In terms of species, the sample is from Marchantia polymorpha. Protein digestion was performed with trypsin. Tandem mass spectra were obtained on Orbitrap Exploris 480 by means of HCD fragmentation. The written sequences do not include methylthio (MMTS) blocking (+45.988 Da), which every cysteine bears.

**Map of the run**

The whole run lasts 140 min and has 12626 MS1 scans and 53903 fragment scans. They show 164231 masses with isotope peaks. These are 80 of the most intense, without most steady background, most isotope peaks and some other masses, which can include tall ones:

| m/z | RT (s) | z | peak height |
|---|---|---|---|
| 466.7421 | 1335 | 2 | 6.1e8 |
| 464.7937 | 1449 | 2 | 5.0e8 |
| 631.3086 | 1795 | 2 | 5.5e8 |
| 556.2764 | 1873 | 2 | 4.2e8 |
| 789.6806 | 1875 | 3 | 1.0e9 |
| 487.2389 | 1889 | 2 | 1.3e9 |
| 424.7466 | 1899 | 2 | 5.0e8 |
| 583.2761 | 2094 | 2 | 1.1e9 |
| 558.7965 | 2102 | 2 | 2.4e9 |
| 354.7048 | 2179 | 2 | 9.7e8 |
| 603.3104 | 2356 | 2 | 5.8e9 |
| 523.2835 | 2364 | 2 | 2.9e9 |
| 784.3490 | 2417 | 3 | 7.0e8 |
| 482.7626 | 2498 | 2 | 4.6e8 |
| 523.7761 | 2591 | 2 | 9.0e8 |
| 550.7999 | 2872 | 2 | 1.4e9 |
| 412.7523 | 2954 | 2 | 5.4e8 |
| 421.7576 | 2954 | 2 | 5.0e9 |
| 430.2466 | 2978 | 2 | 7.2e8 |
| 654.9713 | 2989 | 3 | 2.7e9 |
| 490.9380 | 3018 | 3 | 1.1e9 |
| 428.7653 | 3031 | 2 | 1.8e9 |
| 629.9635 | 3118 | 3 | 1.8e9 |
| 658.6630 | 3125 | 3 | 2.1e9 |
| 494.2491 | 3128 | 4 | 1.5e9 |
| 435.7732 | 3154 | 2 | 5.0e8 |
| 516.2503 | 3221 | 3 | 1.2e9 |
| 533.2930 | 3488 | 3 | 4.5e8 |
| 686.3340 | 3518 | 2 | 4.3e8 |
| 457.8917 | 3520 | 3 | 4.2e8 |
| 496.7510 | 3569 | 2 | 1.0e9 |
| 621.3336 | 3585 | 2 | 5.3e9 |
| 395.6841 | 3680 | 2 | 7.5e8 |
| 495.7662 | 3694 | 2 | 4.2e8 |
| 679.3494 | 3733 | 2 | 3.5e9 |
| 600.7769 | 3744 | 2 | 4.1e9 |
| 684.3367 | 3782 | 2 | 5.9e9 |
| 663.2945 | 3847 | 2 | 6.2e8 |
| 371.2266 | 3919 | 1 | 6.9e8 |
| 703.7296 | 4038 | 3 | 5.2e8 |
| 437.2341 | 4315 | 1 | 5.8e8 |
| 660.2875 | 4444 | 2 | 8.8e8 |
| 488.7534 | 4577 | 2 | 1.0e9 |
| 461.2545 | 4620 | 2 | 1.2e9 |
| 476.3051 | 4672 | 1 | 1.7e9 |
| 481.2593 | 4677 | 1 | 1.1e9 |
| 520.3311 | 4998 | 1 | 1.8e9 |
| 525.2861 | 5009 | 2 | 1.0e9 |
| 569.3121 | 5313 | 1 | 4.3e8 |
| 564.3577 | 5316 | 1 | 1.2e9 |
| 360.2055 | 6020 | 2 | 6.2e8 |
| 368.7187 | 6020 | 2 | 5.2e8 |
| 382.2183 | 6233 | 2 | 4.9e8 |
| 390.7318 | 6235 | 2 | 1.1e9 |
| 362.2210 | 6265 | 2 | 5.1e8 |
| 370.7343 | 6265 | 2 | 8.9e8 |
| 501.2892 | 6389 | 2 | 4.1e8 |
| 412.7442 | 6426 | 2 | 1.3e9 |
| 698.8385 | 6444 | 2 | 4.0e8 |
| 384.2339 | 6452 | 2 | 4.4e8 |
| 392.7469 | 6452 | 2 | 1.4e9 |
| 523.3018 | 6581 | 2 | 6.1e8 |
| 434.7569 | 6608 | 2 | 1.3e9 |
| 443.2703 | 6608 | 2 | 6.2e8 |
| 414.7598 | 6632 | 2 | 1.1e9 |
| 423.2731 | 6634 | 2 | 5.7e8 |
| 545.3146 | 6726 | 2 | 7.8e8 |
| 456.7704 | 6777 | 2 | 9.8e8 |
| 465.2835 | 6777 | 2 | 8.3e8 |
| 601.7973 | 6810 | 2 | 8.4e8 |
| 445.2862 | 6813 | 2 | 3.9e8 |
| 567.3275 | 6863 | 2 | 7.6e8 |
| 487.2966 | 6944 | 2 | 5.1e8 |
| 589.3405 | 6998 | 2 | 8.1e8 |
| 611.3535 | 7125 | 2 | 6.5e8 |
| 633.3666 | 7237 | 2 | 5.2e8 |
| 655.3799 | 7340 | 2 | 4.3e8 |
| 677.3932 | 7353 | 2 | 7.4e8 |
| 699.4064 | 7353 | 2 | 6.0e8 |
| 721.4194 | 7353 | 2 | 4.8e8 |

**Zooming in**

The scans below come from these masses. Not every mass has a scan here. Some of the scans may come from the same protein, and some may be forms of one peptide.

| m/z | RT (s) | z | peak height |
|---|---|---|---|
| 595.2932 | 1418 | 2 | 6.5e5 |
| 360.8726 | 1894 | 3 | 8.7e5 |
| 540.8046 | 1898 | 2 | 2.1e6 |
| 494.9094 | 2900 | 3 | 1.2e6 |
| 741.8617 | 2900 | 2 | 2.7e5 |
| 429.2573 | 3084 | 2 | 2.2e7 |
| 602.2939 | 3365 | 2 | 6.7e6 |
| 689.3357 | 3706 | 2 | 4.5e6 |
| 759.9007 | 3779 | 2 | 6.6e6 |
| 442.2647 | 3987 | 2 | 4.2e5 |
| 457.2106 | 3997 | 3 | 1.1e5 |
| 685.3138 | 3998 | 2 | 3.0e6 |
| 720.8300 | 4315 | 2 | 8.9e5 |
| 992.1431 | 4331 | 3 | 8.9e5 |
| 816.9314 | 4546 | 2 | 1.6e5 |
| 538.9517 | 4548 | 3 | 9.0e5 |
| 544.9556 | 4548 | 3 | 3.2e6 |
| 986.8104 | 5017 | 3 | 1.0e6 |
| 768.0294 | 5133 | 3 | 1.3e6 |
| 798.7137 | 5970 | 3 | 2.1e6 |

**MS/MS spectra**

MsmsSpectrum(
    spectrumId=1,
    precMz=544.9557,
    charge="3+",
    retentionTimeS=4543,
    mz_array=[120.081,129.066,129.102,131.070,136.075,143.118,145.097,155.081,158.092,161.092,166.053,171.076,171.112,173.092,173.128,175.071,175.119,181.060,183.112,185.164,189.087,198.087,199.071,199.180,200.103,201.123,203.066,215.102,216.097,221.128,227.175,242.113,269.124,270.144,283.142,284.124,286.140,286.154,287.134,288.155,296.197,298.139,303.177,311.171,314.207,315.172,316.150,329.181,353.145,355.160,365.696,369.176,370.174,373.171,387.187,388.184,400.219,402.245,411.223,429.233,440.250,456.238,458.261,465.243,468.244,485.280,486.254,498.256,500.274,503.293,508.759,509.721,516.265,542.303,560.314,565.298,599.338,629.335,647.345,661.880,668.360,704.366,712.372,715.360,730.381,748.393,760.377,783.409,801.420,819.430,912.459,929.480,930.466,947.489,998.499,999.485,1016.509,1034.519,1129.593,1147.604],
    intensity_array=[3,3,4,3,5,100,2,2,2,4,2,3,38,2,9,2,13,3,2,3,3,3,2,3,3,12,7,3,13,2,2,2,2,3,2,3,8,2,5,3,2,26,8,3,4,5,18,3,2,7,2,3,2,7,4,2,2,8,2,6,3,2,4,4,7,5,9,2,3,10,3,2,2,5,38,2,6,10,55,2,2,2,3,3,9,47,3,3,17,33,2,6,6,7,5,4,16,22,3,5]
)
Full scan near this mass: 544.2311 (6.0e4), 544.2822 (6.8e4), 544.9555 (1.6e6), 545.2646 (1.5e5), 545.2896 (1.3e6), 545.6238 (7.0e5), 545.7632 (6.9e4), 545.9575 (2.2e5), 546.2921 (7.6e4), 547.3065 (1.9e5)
Fragment matches: [(175.12, "y1 +R"), (303.18, "y2 +Q"), (402.25, "y3 +V"), (503.29, "y4 +T"), (560.31, "y5 +G"), (647.35, "y6 +S"), (748.39, "y7 +T"), (819.43, "y8 +A"), (947.49, "y9 +Q"), (1034.52, "y10 +S"), (1147.60, "y11 +L"), (171.11, "b2 +AV"), (286.14, "b3 +D"), (373.17, "b4 +S"), (486.25, "b5 +L"), (599.34, "b6 +L"), (158.09, "y1-17"), (485.28, "y4-18"), (542.30, "y5-18"), (629.34, "y6-18"), (315.17, "y6-18^2"), (730.38, "y7-18"), (365.70, "y7-18^2"), (801.42, "y8-18"), (929.48, "y9-18"), (930.47, "y9-17"), (465.24, "y9-18^2"), (1016.51, "y10-18"), (508.76, "y10-18^2"), (1129.59, "y11-18"), (565.30, "y11-18^2"), (355.16, "b4-18"), (468.24, "b5-18"), (668.36, "b7-18"), (143.12, "a2"), (458.26, "a5"), (145.10, "internal AT-28"), (155.08, "internal AT-18"), (161.09, "internal TS-28"), (171.08, "internal TS-18"), (173.09, "internal AT"), (173.13, "internal SL-28"), (175.07, "internal DS-28"), (183.11, "internal SL-18"), (189.09, "internal TS"), (198.09, "internal SQ-18"), (199.18, "internal LL-28"), (200.10, "internal QA"), (201.12, "internal SL"), (203.07, "internal DS"), (215.10, "internal VD"), (216.10, "internal SQ"), (227.18, "internal LL"), (269.12, "internal SQA-18"), (287.13, "internal SQA"), (296.20, "internal SLL-18"), (298.14, "internal DSL-18"), (311.17, "internal LSQ-18"), (314.21, "internal SLL"), (316.15, "internal DSL"), (329.18, "internal LSQ"), (388.18, "internal SQAT"), (400.22, "internal LSQA"), (429.23, "internal DSLL")]
Putative IDs: {"AVDSLLSQATSGTVQR": 0.99}
From: Uncharacterized protein (AXG93_1823s1020, A0A176VWK6)

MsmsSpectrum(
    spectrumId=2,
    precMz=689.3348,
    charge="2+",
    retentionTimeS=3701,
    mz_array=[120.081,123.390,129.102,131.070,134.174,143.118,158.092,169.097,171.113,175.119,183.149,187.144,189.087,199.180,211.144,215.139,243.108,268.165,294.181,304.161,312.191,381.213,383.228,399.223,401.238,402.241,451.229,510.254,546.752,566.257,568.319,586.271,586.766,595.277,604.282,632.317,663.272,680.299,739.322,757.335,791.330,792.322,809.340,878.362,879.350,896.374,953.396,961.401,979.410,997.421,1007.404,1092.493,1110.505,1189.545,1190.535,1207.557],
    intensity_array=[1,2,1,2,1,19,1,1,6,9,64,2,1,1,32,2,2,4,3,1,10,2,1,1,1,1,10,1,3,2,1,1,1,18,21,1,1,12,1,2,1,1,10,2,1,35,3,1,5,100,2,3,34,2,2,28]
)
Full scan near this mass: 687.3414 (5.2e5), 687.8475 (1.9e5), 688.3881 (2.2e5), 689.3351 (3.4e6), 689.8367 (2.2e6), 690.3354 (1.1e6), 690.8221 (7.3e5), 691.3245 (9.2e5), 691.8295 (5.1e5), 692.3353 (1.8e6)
Fragment matches: [(175.12, "y1 +R"), (304.16, "y2 +E"), (451.23, "y3 +F"), (566.26, "y4 +D"), (680.30, "y5 +N"), (809.34, "y6 +E"), (896.37, "y7 +S"), (997.42, "y8 +T"), (1110.51, "y9 +L"), (1207.56, "y10 +P"), (604.28, "y10^2"), (171.11, "b2 +AV"), (268.17, "b3 +P"), (158.09, "y1-17"), (663.27, "y5-17"), (791.33, "y6-18"), (792.32, "y6-17"), (878.36, "y7-18"), (879.35, "y7-17"), (979.41, "y8-18"), (1092.49, "y9-18"), (546.75, "y9-18^2"), (1189.55, "y10-18"), (1190.54, "y10-17"), (595.28, "y10-18^2"), (143.12, "a2"), (183.15, "internal PL-28"), (187.14, "internal LT-28"), (189.09, "internal TS"), (211.14, "internal PL"), (215.14, "internal LT"), (294.18, "internal PLT-18"), (312.19, "internal PLT"), (399.22, "internal PLTS"), (120.08, "imm. F")]
Putative IDs: {"AVPLTSENDFER": 0.99}
From: Uncharacterized protein (AXG93_1823s1020, A0A176VWK6)

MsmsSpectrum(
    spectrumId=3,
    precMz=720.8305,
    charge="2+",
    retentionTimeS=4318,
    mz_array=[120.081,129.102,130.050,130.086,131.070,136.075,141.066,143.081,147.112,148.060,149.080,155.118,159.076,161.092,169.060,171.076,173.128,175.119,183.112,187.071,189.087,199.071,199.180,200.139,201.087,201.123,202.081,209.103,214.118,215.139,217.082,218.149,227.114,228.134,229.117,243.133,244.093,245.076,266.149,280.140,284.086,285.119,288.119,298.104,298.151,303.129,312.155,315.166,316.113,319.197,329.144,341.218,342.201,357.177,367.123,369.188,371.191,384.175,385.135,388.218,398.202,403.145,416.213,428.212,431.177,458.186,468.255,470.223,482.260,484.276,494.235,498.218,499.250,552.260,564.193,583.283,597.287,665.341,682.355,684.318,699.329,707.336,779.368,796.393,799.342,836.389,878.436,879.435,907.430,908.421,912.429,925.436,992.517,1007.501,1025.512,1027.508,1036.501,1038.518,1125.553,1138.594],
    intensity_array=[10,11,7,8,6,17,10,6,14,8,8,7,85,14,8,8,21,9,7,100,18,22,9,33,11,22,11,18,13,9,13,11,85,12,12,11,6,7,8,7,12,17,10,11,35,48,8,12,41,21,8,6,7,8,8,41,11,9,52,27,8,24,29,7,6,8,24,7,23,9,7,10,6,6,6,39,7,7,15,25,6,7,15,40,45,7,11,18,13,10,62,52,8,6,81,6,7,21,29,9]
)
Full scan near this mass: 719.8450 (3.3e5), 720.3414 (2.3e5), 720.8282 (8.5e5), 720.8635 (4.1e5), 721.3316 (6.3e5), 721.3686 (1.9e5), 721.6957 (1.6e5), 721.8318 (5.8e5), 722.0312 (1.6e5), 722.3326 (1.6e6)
Fragment matches: [(227.11, "y2 +HA"), (298.15, "y3 +A"), (369.19, "y4 +A"), (468.26, "y5 +V"), (583.28, "y6 +D"), (682.36, "y7 +V"), (796.39, "y8 +N"), (925.44, "y9 +E"), (1038.52, "y10 +L"), (1125.55, "y11 +S"), (187.07, "b2 +DA"), (316.11, "b3 +E"), (403.15, "b4 +S"), (209.10, "y2-18"), (280.14, "y3-18"), (779.37, "y8-17"), (907.43, "y9-18"), (169.06, "b2-18"), (298.10, "b3-18"), (385.14, "b4-18"), (498.22, "b5-18"), (159.08, "a2"), (288.12, "a3"), (143.08, "internal AA"), (173.13, "internal SL-28"), (183.11, "internal SL-18"), (189.09, "internal ES-28"), (199.07, "internal ES-18"), (201.09, "internal AE"), (201.12, "internal SL"), (214.12, "internal NV"), (215.14, "internal LE-28"), (217.08, "internal ES"), (243.13, "internal LE"), (244.09, "internal EN"), (329.14, "internal NVD"), (357.18, "internal LEN"), (428.21, "internal NVDV"), (458.19, "internal ENVD")]
Putative IDs: {"DAESLENVDVAAHA": 0.99}
From: Uncharacterized protein (AXG93_1823s1020, A0A176VWK6)

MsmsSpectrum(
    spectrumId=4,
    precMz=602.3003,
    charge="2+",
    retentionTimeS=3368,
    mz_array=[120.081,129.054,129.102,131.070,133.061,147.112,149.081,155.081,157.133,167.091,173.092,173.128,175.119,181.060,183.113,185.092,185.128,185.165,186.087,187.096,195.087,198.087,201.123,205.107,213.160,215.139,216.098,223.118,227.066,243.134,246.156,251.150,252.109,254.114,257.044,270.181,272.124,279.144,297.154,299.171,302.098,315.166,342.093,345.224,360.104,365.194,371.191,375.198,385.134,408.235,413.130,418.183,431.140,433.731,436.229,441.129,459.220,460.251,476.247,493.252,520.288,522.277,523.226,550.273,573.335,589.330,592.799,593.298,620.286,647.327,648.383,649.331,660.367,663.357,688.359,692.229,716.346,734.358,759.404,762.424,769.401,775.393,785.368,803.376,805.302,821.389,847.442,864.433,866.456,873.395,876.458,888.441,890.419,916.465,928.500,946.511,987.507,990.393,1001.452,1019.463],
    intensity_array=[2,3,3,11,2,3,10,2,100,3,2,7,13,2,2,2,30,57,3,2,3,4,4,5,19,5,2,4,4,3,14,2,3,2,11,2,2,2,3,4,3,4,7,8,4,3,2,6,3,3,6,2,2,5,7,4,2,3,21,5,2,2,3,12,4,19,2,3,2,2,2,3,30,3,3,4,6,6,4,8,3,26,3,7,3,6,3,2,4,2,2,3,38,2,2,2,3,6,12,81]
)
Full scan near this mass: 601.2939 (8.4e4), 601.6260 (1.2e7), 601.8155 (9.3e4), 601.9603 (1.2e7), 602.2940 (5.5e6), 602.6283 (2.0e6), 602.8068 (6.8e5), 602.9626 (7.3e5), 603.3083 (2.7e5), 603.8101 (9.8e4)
Fragment matches: [(175.12, "y1 +R"), (246.16, "y2 +A"), (375.20, "y3 +E"), (476.25, "y4 +T"), (589.33, "y5 +L"), (660.37, "y6 +A"), (775.39, "y7 +D"), (890.42, "y8 +D"), (1019.46, "y9 +E"), (185.13, "b2 +AI"), (459.22, "y4-17"), (873.40, "y8-17"), (1001.45, "y9-18"), (157.13, "a2"), (215.14, "internal LT"), (243.13, "internal IE"), (302.10, "internal DDA"), (342.09, "internal EDD-18"), (360.10, "internal EDD"), (431.14, "internal EDDA")]
Putative IDs: {"AIEDDALTEAR": 0.90}
From: Uncharacterized protein (AXG93_1823s1020, A0A176VWK6)

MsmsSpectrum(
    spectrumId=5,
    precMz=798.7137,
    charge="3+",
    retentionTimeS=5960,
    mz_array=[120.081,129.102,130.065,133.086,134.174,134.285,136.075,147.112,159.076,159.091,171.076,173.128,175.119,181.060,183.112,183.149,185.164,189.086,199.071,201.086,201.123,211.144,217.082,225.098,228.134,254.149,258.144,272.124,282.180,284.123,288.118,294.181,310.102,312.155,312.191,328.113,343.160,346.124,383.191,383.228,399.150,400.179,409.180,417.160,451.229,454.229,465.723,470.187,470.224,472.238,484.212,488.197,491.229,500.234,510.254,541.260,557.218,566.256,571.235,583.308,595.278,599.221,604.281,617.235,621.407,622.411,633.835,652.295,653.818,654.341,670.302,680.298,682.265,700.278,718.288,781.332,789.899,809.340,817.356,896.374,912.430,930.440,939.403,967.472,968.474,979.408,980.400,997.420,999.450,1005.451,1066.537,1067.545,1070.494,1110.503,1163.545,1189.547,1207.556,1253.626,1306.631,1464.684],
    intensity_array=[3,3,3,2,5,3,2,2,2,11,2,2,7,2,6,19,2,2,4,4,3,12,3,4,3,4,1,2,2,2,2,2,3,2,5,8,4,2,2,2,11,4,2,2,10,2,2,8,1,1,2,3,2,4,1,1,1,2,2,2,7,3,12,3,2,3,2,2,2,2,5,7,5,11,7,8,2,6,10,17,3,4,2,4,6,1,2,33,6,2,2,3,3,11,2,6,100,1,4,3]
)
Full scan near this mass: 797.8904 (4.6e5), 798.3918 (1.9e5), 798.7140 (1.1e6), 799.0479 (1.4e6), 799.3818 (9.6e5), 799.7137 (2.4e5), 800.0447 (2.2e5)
Relative to scan 2, this peptide measures about 1016.46 Da heavier. Recurring here: that scan's y4, y5, y6, y7, y8, y9, y10 and y10^2.
Fragment matches: [(175.12, "y1 +R"), (451.23, "y3 +FE"), (566.26, "y4 +D"), (680.30, "y5 +N"), (809.34, "y6 +E"), (896.37, "y7 +S"), (997.42, "y8 +T"), (1110.50, "y9 +L"), (1207.56, "y10 +P"), (604.28, "y10^2"), (1306.63, "y11 +V"), (653.82, "y11^2"), (1464.68, "y13 +SA"), (217.08, "b2 +ES"), (346.12, "b3 +E"), (417.16, "b4 +A"), (488.20, "b5 +A"), (617.24, "b6 +E"), (718.29, "b7 +T"), (817.36, "b8 +V"), (930.44, "b9 +I"), (979.41, "y8-18"), (980.40, "y8-17"), (1189.55, "y10-18"), (595.28, "y10-18^2"), (199.07, "b2-18"), (328.11, "b3-18"), (399.15, "b4-18"), (470.19, "b5-18"), (700.28, "b7-18"), (912.43, "b9-18"), (1070.49, "b11-18"), (189.09, "a2"), (159.08, "internal SA"), (173.13, "internal TV-28"), (183.11, "internal TV-18"), (183.15, "internal PL-28"), (201.09, "internal EA"), (201.12, "internal TV"), (211.14, "internal PL"), (258.14, "internal SAV"), (272.12, "internal EAA"), (288.12, "internal SEA"), (294.18, "internal PLT-18"), (312.19, "internal PLT"), (120.08, "imm. F")]
Putative IDs: {"ESEAAETVISAVPLTSENDFER": 0.99}
From: Uncharacterized protein (AXG93_1823s1020, A0A176VWK6)
Looks chimeric with: INDWVSLQESFEK/2 at m/z 797.89, with y1 147.11, b2 228.13, b3 343.16, y4 510.25, y8 967.47, y9 1066.54

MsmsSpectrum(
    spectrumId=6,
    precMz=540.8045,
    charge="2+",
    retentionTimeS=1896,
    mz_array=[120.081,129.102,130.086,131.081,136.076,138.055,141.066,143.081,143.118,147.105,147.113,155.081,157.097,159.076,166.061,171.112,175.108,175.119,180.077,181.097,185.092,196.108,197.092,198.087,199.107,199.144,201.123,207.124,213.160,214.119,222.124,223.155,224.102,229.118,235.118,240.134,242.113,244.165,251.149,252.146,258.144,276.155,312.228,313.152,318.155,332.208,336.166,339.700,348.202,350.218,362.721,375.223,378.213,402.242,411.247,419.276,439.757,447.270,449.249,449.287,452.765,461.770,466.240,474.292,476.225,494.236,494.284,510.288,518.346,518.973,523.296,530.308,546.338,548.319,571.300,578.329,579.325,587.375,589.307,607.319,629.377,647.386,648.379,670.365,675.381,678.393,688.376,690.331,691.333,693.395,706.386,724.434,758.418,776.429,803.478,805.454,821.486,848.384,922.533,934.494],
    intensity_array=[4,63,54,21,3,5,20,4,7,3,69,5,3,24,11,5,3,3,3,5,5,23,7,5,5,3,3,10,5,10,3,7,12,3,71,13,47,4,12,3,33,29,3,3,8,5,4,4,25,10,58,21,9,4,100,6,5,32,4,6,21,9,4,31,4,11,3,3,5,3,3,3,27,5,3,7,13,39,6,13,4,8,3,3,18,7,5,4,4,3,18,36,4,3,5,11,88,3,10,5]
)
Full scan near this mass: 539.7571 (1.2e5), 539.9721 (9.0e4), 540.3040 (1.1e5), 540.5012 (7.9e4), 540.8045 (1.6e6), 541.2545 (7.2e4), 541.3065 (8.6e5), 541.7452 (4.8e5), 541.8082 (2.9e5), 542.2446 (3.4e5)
Fragment matches: [(147.11, "y1 +K"), (276.16, "y2 +E"), (375.22, "y3 +V"), (474.29, "y4 +V"), (587.38, "y5 +I"), (724.43, "y6 +H"), (362.72, "y6^2"), (821.49, "y7 +P"), (411.25, "y7^2"), (922.53, "y8 +T"), (461.77, "y8^2"), (159.08, "b2 +GT"), (494.24, "b5 +TPH"), (607.32, "b6 +I"), (706.39, "b7 +V"), (805.45, "b8 +V"), (934.49, "b9 +E"), (129.10, "y1-18"), (130.09, "y1-17"), (258.14, "y2-18"), (803.48, "y7-18"), (402.24, "y7-18^2"), (452.77, "y8-18^2"), (141.07, "b2-18"), (242.11, "b3-18"), (476.23, "b5-18"), (589.31, "b6-18"), (688.38, "b7-18"), (131.08, "a2"), (466.24, "a5"), (579.33, "a6"), (678.39, "a7"), (171.11, "internal TP-28"), (181.10, "internal TP-18"), (199.11, "internal TP"), (199.14, "internal VV"), (201.12, "internal VE-28"), (207.12, "internal PH-28"), (213.16, "internal IV"), (223.16, "internal HI-28"), (229.12, "internal VE"), (235.12, "internal PH"), (251.15, "internal HI"), (312.23, "internal IVV"), (318.16, "internal TPH-18"), (336.17, "internal TPH"), (348.20, "internal PHI"), (350.22, "internal HIV"), (447.27, "internal PHIV"), (449.25, "internal TPHI"), (449.29, "internal HIVV"), (546.34, "internal PHIVV"), (675.38, "internal PHIVVE")]
Putative IDs: {"GTTPHIVVEK": 0.99}
From: Uncharacterized protein (AXG93_1823s1020, A0A176VWK6)

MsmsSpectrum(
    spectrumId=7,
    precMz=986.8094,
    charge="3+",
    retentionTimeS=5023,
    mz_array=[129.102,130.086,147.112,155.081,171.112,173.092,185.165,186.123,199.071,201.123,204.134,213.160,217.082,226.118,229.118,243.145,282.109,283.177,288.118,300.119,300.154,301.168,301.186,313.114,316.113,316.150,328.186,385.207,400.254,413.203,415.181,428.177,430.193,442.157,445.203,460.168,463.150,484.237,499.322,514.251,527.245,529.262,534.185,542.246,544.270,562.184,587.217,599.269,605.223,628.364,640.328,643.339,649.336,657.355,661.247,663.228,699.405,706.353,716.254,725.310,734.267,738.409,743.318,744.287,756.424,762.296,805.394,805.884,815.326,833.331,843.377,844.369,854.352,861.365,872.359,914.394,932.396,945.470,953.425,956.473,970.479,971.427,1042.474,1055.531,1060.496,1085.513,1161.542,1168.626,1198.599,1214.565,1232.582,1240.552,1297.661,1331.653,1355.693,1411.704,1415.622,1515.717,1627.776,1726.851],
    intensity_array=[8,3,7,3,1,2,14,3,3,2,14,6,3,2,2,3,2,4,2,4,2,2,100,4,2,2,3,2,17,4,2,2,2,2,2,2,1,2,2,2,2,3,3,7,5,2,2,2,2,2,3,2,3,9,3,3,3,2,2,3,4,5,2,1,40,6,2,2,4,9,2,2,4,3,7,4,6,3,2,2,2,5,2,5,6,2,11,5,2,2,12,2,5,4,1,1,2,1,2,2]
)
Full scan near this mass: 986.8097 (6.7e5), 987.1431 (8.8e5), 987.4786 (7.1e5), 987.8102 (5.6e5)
Fragment matches: [(147.11, "y1 +K"), (204.13, "y2 +G"), (301.19, "y3 +P"), (400.25, "y4 +V"), (499.32, "y5 +V"), (628.36, "y6 +E"), (699.41, "y7 +A"), (945.47, "y9 +MD"), (1060.50, "y10 +D"), (1161.54, "y11 +T"), (1232.58, "y12 +A"), (1331.65, "y13 +V"), (213.16, "b2 +LV"), (328.19, "b3 +D"), (529.26, "b5 +SN"), (657.36, "b6 +K"), (756.42, "b7 +V"), (1055.53, "b10 +PSD"), (1168.63, "b11 +L"), (1297.66, "b12 +E"), (649.34, "b12^2"), (1411.70, "b14 +GG"), (706.35, "b14^2"), (1627.78, "b16 +SE"), (1726.85, "b17 +V"), (129.10, "y1-18"), (130.09, "y1-17"), (186.12, "y2-18"), (283.18, "y3-18"), (1214.57, "y12-18"), (640.33, "b6-17"), (738.41, "b7-18"), (805.39, "b16-18^2"), (805.88, "b16-17^2"), (185.17, "a2"), (155.08, "internal PG"), (171.11, "internal VA"), (173.09, "internal AT"), (199.07, "internal SE-18"), (201.12, "internal DL-28"), (217.08, "internal SE"), (229.12, "internal DL"), (243.15, "internal NK"), (282.11, "internal PSD-18"), (288.12, "internal ATD"), (300.12, "internal PSD"), (300.15, "internal LEG"), (316.11, "internal DAE"), (316.15, "internal SDL"), (413.20, "internal PSDL"), (415.18, "internal DLEG"), (445.20, "internal DSNK"), (463.15, "internal TDMD"), (542.25, "internal PSDLE"), (599.27, "internal PSDLEG")]
Putative IDs: {"LVDSNKVPSDLEGGSEVATDMDAEVVPGK": 0.99}
From: Uncharacterized protein (AXG93_1823s1020, A0A176VWK6)

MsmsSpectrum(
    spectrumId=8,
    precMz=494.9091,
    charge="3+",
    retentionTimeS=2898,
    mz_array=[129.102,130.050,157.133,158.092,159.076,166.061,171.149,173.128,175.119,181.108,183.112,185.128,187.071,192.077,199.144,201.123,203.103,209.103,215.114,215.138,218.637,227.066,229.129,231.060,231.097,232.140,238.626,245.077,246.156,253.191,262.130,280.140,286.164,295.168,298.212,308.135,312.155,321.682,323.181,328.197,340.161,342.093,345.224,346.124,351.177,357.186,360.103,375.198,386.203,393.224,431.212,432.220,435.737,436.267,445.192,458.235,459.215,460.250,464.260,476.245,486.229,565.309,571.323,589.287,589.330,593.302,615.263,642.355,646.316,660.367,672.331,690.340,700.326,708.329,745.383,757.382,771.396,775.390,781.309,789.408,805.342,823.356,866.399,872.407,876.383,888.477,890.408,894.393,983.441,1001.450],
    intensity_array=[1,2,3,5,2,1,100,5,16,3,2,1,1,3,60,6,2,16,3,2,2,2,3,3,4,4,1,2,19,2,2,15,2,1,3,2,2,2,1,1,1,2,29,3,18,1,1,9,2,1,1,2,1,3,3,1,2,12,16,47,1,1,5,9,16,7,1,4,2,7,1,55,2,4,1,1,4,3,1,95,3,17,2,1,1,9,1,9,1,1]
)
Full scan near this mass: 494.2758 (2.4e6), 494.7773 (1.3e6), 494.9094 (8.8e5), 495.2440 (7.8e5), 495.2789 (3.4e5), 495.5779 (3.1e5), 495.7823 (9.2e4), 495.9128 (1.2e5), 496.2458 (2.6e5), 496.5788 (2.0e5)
Against scan 4, this peptide measures about 279.12 Da heavier. Recurring here: scan 4's y1, y2, y3, y4, y5, y6 and y7.
Fragment matches: [(175.12, "y1 +R"), (246.16, "y2 +A"), (375.20, "y3 +E"), (476.25, "y4 +T"), (238.63, "y4^2"), (589.33, "y5 +L"), (295.17, "y5^2"), (660.37, "y6 +A"), (775.39, "y7 +D"), (209.10, "b2 +AH"), (280.14, "b3 +A"), (351.18, "b4 +A"), (464.26, "b5 +I"), (593.30, "b6 +E"), (708.33, "b7 +D"), (823.36, "b8 +D"), (894.39, "b9 +A"), (158.09, "y1-17"), (229.13, "y2-17"), (357.19, "y3-18"), (458.24, "y4-18"), (459.22, "y4-17"), (571.32, "y5-18"), (286.16, "y5-18^2"), (642.36, "y6-18"), (321.68, "y6-18^2"), (757.38, "y7-18"), (872.41, "y8-18"), (1001.45, "y9-18"), (262.13, "b3-18"), (805.34, "b8-18"), (876.38, "b9-18"), (181.11, "a2"), (323.18, "a4"), (436.27, "a5"), (565.31, "a6"), (866.40, "a9"), (342.09, "internal EDD-18"), (360.10, "internal EDD"), (393.22, "internal HAAI")]
Putative IDs: {"AHAAIEDDALTEAR": 0.99}
From: Uncharacterized protein (AXG93_1823s1020, A0A176VWK6)

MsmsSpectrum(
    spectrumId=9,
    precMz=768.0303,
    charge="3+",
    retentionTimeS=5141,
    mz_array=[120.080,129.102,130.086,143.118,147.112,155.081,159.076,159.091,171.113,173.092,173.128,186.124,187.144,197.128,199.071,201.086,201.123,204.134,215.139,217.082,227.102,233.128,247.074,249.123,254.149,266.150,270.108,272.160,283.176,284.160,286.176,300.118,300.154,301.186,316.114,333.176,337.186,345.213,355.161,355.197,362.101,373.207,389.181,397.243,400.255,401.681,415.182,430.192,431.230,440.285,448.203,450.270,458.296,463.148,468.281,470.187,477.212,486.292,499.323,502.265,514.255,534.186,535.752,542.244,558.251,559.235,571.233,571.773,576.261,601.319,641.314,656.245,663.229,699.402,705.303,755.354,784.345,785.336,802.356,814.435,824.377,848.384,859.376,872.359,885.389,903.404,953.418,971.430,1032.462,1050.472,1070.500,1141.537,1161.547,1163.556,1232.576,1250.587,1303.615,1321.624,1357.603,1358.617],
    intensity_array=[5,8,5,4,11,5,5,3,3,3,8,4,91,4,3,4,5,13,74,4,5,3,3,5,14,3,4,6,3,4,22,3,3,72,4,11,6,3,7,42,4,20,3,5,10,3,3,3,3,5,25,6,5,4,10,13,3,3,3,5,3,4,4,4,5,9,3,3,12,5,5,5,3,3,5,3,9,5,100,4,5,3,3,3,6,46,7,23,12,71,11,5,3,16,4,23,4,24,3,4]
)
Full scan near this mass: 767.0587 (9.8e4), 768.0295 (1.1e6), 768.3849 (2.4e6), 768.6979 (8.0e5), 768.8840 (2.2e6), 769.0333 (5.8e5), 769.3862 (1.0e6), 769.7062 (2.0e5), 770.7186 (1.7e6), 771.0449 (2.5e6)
Compared with scan 7, this peptide measures about 656.34 Da lighter. Shared peaks include that scan's y1, y2, y3, y4, y5, y7, y11 and y12. Moved by the same mass: that scan's b12 to 641.31 (b6 here), b14 to 755.35 (b8 here), b16 to 971.43 (b10 here), b17 to 1070.50 (b11 here).
Fragment matches: [(147.11, "y1 +K"), (204.13, "y2 +G"), (301.19, "y3 +P"), (400.26, "y4 +V"), (499.32, "y5 +V"), (699.40, "y7 +AE"), (814.44, "y8 +D"), (1161.55, "y11 +TDM"), (1232.58, "y12 +A"), (197.13, "b2 +VP"), (284.16, "b3 +S"), (641.31, "b6 +DLE"), (755.35, "b8 +GG"), (971.43, "b10 +SE"), (1070.50, "b11 +V"), (1141.54, "b12 +A"), (1357.60, "b14 +TD"), (129.10, "y1-18"), (130.09, "y1-17"), (186.12, "y2-18"), (283.18, "y3-18"), (266.15, "b3-18"), (824.38, "b9-18"), (953.42, "b10-18"), (1358.62, "b14 M+1")]
Putative IDs: {"VPSDLEGGSEVATDMDAEVVPGK": 0.99}
From: Uncharacterized protein (AXG93_1823s1020, A0A176VWK6)

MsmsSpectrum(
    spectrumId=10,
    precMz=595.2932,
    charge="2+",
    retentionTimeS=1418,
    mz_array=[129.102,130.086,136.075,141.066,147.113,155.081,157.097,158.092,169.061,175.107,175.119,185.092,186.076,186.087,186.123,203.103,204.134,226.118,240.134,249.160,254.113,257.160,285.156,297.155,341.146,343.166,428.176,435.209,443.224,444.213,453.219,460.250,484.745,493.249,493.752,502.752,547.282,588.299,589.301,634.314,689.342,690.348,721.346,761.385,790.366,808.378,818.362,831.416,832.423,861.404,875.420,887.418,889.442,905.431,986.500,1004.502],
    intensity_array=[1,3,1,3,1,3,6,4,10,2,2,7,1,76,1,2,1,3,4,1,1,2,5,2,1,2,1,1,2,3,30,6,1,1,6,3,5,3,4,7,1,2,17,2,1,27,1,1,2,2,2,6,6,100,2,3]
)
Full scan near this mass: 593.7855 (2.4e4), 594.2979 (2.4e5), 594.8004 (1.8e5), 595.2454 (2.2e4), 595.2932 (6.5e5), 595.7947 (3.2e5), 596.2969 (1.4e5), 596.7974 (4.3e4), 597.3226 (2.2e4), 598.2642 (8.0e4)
Fragment matches: [(175.12, "y1 +R"), (460.25, "y4 +PTS"), (547.28, "y5 +S"), (634.31, "y6 +S"), (721.35, "y7 +S"), (808.38, "y8 +S"), (905.43, "y9 +P"), (453.22, "y9^2"), (1004.50, "y10 +V"), (502.75, "y10^2"), (186.09, "b2 +AN"), (285.16, "b3 +V"), (443.22, "y4-17"), (790.37, "y8-18"), (887.42, "y9-18"), (444.21, "y9-18^2"), (493.75, "y10-18^2"), (169.06, "b2-17"), (158.09, "a2"), (257.16, "a3"), (157.10, "internal PS-28"), (185.09, "internal PS")]
Putative IDs: {"ANVPSSSSPTSR": 0.99}
From: Uncharacterized protein (AXG93_1823s1020, A0A176VWK6)

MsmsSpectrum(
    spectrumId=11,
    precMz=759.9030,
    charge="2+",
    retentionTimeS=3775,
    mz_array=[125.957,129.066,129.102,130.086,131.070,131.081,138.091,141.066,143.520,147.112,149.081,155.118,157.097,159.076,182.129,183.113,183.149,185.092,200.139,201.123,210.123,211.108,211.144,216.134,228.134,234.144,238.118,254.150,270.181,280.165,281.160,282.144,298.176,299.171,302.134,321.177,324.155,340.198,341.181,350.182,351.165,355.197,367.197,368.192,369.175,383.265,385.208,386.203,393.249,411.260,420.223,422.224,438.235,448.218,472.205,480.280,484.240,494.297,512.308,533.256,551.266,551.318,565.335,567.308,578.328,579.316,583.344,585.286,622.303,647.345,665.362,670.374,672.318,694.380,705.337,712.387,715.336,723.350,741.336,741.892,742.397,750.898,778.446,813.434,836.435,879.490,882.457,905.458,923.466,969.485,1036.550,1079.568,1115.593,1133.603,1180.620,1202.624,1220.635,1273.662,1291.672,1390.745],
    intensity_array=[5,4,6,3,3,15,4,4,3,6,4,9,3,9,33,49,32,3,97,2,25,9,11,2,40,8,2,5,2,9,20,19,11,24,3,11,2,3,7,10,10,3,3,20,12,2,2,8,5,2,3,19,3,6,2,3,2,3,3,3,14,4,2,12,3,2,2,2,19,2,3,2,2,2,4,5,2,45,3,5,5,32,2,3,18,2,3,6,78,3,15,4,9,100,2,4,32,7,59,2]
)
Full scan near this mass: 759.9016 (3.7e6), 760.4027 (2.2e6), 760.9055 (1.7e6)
Fragment matches: [(147.11, "y1 +K"), (234.14, "y2 +S"), (321.18, "y3 +S"), (422.22, "y4 +T"), (551.27, "y5 +E"), (622.30, "y6 +A"), (723.35, "y7 +T"), (836.44, "y8 +I"), (923.47, "y9 +S"), (1036.55, "y10 +I"), (1133.60, "y11 +P"), (567.31, "y11^2"), (1220.64, "y12 +S"), (1291.67, "y13 +A"), (1390.75, "y14 +V"), (228.13, "b2 +QV"), (299.17, "b3 +A"), (386.20, "b4 +S"), (129.10, "y1-18"), (130.09, "y1-17"), (216.13, "y2-18"), (533.26, "y5-18"), (705.34, "y7-18"), (905.46, "y9-18"), (1115.59, "y11-18"), (1202.62, "y12-18"), (1273.66, "y13-18"), (210.12, "b2-18"), (211.11, "b2-17"), (281.16, "b3-18"), (282.14, "b3-17"), (368.19, "b4-18"), (369.18, "b4-17"), (578.33, "b6-18"), (579.32, "b6-17"), (665.36, "b7-18"), (778.45, "b8-18"), (879.49, "b9-18"), (1079.57, "b11-18"), (1180.62, "b12-18"), (200.14, "a2"), (750.90, "parent-18^2"), (131.08, "internal AS-28"), (141.07, "internal AS-18"), (157.10, "internal SP-28"), (159.08, "internal AS"), (183.11, "internal IS-18"), (183.15, "internal PI-28"), (185.09, "internal SP"), (201.12, "internal IS"), (211.14, "internal PI"), (280.17, "internal SPI-18"), (298.18, "internal SPI"), (302.13, "internal TAE"), (355.20, "internal VASP"), (385.21, "internal SPIS"), (411.26, "internal PISI"), (512.31, "internal PISIT"), (583.34, "internal PISITA")]
Putative IDs: {"QVASPISITAETSSK": 0.99}
From: Uncharacterized protein (AXG93_1823s1020, A0A176VWK6)

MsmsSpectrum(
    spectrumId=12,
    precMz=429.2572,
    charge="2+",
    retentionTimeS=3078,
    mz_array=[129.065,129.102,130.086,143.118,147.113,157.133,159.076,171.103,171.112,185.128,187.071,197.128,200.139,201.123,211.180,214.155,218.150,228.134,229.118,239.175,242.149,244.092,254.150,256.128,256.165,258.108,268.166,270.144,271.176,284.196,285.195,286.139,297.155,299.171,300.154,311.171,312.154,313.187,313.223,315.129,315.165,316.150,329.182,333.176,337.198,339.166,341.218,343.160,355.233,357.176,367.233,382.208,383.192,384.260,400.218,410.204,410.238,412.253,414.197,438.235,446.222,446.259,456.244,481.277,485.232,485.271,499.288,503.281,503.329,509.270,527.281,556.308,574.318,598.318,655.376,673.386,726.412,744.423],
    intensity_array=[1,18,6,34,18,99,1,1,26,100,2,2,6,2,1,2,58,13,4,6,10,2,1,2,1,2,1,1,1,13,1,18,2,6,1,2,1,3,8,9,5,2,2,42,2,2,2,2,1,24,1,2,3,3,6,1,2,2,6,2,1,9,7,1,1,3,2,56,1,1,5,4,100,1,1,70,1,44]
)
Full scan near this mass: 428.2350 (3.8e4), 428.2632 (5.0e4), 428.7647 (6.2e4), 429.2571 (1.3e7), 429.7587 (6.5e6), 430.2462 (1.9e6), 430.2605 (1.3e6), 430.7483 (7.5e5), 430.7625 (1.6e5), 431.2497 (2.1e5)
Fragment matches: [(147.11, "y1 +K"), (218.15, "y2 +A"), (333.18, "y3 +D"), (446.26, "y4 +I"), (503.28, "y5 +G"), (574.32, "y6 +A"), (673.39, "y7 +V"), (337.20, "y7^2"), (744.42, "y8 +A"), (185.13, "b2 +LA"), (284.20, "b3 +V"), (355.23, "b4 +A"), (412.25, "b5 +G"), (129.10, "y1-18"), (130.09, "y1-17"), (200.14, "y2-18"), (201.12, "y2-17"), (315.17, "y3-18"), (316.15, "y3-17"), (485.27, "y5-18"), (556.31, "y6-18"), (655.38, "y7-18"), (726.41, "y8-18"), (157.13, "a2"), (384.26, "a5"), (129.07, "internal AG"), (143.12, "internal AV-28"), (159.08, "internal DA-28"), (171.11, "internal AV"), (187.07, "internal DA"), (228.13, "internal VAG"), (229.12, "internal ID"), (242.15, "internal AVA"), (286.14, "internal GID"), (299.17, "internal AVAG"), (300.15, "internal IDA"), (341.22, "internal VAGI"), (357.18, "internal AGID")]
Putative IDs: {"LAVAGIDAK": 0.99}
From: Uncharacterized protein (AXG93_1823s1020, A0A176VWK6)

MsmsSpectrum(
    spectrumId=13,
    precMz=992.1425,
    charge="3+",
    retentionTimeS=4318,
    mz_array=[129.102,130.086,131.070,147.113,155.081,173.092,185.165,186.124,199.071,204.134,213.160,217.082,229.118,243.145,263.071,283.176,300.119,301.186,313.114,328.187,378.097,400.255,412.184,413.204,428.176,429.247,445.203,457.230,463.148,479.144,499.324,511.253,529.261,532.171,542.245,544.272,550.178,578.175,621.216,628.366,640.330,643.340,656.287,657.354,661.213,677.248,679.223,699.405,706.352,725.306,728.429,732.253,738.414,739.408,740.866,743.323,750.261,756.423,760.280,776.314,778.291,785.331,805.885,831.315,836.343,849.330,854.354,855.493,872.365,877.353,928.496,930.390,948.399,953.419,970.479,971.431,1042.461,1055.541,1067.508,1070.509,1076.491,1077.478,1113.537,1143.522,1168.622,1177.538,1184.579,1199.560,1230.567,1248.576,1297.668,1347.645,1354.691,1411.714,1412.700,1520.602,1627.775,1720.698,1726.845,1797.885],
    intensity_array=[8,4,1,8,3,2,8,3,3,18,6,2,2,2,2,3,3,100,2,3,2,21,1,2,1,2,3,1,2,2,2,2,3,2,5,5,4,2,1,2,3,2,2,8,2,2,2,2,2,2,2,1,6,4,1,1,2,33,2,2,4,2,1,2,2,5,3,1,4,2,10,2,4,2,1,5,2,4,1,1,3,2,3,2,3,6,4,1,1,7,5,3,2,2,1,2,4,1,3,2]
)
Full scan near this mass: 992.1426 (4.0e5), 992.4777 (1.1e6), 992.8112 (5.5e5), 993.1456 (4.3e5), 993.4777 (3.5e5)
Relative to scan 7, this peptide measures about 16.00 Da heavier. The peaks in common include scan 7's b17, y1, y2, y3, y4, y5, y6 and y7. Shifted by that mass: that scan's y10 to 1076.49, y11 to 1177.54, y12 to 1248.58, y13 to 1347.65.
Fragment matches: [(147.11, "y1 +K"), (204.13, "y2 +G"), (301.19, "y3 +P"), (400.26, "y4 +V"), (499.32, "y5 +V"), (628.37, "y6 +E"), (699.41, "y7 +A"), (1076.49, "y10 +DM(ox)D"), (1177.54, "y11 +T"), (1248.58, "y12 +A"), (1347.65, "y13 +V"), (213.16, "b2 +LV"), (328.19, "b3 +D"), (529.26, "b5 +SN"), (657.35, "b6 +K"), (756.42, "b7 +V"), (1055.54, "b10 +PSD"), (1168.62, "b11 +L"), (1297.67, "b12 +E"), (1354.69, "b13 +G"), (1411.71, "b14 +G"), (706.35, "b14^2"), (1627.78, "b16 +SE"), (1726.85, "b17 +V"), (1797.89, "b18 +A"), (129.10, "y1-18"), (130.09, "y1-17"), (186.12, "y2-18"), (283.18, "y3-18"), (1113.54, "y11-64"), (1184.58, "y12-64"), (1230.57, "y12-18"), (511.25, "b5-18"), (640.33, "b6-17"), (738.41, "b7-18"), (740.87, "b15-18^2"), (805.89, "b16-17^2"), (185.17, "a2"), (728.43, "a7"), (155.08, "internal PG"), (173.09, "internal AT"), (199.07, "internal SE-18"), (217.08, "internal SE"), (229.12, "internal DL"), (243.15, "internal NK"), (263.07, "internal DM(ox)"), (300.12, "internal PSD"), (378.10, "internal DM(ox)D"), (413.20, "internal PSDL"), (429.25, "internal SNKV"), (445.20, "internal DSNK"), (463.15, "internal M(ox)DAE"), (479.14, "internal TDM(ox)D"), (542.25, "internal PSDLE")]
Putative IDs: {"LVDSNKVPSDLEGGSEVATDM(ox)DAEVVPGK": 0.99}
From: Uncharacterized protein (AXG93_1823s1020, A0A176VWK6)

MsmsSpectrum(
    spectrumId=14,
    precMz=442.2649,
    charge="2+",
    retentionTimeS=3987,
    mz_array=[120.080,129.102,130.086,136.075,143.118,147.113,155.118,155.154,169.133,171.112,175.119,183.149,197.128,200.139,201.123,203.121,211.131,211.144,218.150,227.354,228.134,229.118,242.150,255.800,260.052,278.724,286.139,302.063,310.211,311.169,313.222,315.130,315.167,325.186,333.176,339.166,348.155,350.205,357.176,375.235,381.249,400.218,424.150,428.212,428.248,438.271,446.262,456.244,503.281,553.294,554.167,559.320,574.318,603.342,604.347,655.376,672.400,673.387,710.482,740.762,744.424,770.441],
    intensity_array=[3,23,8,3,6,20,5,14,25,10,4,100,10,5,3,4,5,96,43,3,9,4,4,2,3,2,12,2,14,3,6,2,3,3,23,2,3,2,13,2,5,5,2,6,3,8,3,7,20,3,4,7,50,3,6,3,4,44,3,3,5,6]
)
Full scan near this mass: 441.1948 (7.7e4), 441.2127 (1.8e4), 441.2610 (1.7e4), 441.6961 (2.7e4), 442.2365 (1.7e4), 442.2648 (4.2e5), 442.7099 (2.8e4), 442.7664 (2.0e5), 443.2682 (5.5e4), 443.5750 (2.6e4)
Relative to scan 12, the neutral mass is about 26.02 Da heavier. Recurring here: that scan's y1, y2, y3, y4, y5, y6, y7 and y8. Shifted by that mass: that scan's b2 to 211.14, b3 to 310.21, b4 to 381.25, b5 to 438.27.
Fragment matches: [(147.11, "y1 +K"), (218.15, "y2 +A"), (333.18, "y3 +D"), (446.26, "y4 +I"), (503.28, "y5 +G"), (574.32, "y6 +A"), (673.39, "y7 +V"), (744.42, "y8 +A"), (211.14, "b2 +(+26)-LA"), (310.21, "b3 +V"), (381.25, "b4 +A"), (438.27, "b5 +G"), (129.10, "y1-18"), (130.09, "y1-17"), (200.14, "y2-18"), (201.12, "y2-17"), (315.17, "y3-18"), (428.25, "y4-18"), (655.38, "y7-18"), (183.15, "a2"), (143.12, "internal AV-28"), (171.11, "internal AV"), (228.13, "internal VAG"), (229.12, "internal ID"), (242.15, "internal AVA"), (286.14, "internal GID"), (357.18, "internal AGID")]
Putative IDs: {"(+26)-LAVAGIDAK": 0.90}
From: Uncharacterized protein (AXG93_1823s1020, A0A176VWK6)

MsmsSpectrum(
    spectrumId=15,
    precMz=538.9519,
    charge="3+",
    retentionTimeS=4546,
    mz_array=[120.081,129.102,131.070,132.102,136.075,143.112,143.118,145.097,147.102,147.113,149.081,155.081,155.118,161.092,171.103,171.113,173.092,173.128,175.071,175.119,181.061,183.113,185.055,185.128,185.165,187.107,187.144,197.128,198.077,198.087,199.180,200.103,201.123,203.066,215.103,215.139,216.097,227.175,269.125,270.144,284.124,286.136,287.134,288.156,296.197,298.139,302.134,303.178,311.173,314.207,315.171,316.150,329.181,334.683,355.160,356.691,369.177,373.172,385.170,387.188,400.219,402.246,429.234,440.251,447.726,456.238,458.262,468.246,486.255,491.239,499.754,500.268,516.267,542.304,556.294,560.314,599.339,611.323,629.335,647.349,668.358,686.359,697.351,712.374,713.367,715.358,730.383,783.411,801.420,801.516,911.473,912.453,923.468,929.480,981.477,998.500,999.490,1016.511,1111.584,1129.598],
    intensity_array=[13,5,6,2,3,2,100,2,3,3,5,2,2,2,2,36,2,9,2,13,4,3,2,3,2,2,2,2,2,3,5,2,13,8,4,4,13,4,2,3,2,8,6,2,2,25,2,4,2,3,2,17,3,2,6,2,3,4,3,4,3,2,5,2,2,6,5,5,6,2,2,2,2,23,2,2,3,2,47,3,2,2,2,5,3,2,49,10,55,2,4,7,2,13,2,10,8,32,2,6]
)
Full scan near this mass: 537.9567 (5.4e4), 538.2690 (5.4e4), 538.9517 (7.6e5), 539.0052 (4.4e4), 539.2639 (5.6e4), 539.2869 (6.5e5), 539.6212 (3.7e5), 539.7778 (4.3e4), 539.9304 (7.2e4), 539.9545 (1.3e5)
Fragment matches: -
Putative IDs: not identified

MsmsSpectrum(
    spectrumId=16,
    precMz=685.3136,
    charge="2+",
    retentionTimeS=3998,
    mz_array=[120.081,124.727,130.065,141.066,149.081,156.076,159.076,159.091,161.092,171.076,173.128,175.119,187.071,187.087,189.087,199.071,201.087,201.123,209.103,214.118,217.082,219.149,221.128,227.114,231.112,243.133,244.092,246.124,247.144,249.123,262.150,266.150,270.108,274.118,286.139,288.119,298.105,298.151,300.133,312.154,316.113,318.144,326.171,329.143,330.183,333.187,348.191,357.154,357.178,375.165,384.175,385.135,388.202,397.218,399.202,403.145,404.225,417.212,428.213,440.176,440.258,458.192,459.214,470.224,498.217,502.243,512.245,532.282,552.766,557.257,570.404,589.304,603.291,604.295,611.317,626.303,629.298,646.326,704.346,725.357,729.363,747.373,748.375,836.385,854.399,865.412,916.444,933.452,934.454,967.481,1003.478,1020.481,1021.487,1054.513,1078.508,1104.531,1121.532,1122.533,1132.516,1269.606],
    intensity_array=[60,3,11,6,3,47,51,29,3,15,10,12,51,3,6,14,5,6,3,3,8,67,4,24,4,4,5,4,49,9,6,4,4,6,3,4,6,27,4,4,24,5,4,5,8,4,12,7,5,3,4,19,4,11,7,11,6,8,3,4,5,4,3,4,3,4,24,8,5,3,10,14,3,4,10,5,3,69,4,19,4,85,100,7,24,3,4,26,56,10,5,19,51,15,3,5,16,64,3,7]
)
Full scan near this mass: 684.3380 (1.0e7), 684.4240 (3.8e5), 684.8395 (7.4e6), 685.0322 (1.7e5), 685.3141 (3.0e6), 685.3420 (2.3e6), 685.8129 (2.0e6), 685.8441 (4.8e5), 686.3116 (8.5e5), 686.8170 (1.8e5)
Compared with scan 3, this peptide measures about 71.03 Da lighter. Shared peaks include that scan's b2, b3 and b4. Moved by the same mass: that scan's y2 to 156.08 (y1 here), y3 to 227.11 (y2 here), y4 to 298.15 (y3 here), y5 to 397.22 (y4 here), y6 to 512.25 (y5 here).
Fragment matches: [(156.08, "y1 +H"), (227.11, "y2 +A"), (298.15, "y3 +A"), (397.22, "y4 +V"), (512.25, "y5 +D"), (611.32, "y6 +V"), (725.36, "y7 +N"), (854.40, "y8 +E"), (967.48, "y9 +L"), (1054.51, "y10 +S"), (187.07, "b2 +DA"), (316.11, "b3 +E"), (403.15, "b4 +S"), (209.10, "y2-18"), (836.39, "y8-18"), (298.11, "b3-18"), (385.14, "b4-18"), (498.22, "b5-18"), (159.08, "a2"), (288.12, "a3"), (286.14, "internal DVA"), (329.14, "internal NVD"), (357.18, "internal LEN"), (428.21, "internal NVDV")]
Putative IDs: {"DAESLENVDVAAH": 0.99}
From: Uncharacterized protein (AXG93_1823s1020, A0A176VWK6)

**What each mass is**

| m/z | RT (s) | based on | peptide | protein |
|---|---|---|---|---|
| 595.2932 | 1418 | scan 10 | ANVPSSSSPTSR | Uncharacterized protein (A0A176VWK6) |
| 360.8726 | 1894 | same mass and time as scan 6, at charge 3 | GTTPHIVVEK | Uncharacterized protein (A0A176VWK6) |
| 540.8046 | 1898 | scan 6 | GTTPHIVVEK | Uncharacterized protein (A0A176VWK6) |
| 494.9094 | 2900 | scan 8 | AHAAIEDDALTEAR | Uncharacterized protein (A0A176VWK6) |
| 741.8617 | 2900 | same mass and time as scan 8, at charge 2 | AHAAIEDDALTEAR | Uncharacterized protein (A0A176VWK6) |
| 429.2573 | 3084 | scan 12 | LAVAGIDAK | Uncharacterized protein (A0A176VWK6) |
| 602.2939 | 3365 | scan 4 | AIEDDALTEAR | Uncharacterized protein (A0A176VWK6) |
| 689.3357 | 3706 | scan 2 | AVPLTSENDFER | Uncharacterized protein (A0A176VWK6) |
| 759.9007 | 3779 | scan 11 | QVASPISITAETSSK | Uncharacterized protein (A0A176VWK6) |
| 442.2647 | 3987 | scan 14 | (+26)-LAVAGIDAK | Uncharacterized protein (A0A176VWK6) |
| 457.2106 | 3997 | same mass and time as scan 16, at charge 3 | DAESLENVDVAAH | Uncharacterized protein (A0A176VWK6) |
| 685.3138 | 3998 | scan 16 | DAESLENVDVAAH | Uncharacterized protein (A0A176VWK6) |
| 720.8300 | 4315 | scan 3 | DAESLENVDVAAHA | Uncharacterized protein (A0A176VWK6) |
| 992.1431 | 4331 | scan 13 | LVDSNKVPSDLEGGSEVATDM(ox)DAEVVPGK | Uncharacterized protein (A0A176VWK6) |
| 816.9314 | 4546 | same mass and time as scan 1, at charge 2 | AVDSLLSQATSGTVQR | Uncharacterized protein (A0A176VWK6) |
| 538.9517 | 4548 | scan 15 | unknown | - |
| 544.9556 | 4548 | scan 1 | AVDSLLSQATSGTVQR | Uncharacterized protein (A0A176VWK6) |
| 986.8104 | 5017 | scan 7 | LVDSNKVPSDLEGGSEVATDMDAEVVPGK | Uncharacterized protein (A0A176VWK6) |
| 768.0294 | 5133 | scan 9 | VPSDLEGGSEVATDMDAEVVPGK | Uncharacterized protein (A0A176VWK6) |
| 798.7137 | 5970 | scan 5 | ESEAAETVISAVPLTSENDFER | Uncharacterized protein (A0A176VWK6) |

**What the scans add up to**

- Scans 1, 2, 3, 4, 5, 6, 7, 8, 9, 10, 11, 12, 13, 14 and 16: 13 peptides of Uncharacterized protein (AXG93_1823s1020, A0A176VWK6). These scans cover residues 1319-1355, 1367-1391, 1442-1495, 1525-1536 and 1571-1580 of its 1905 residues.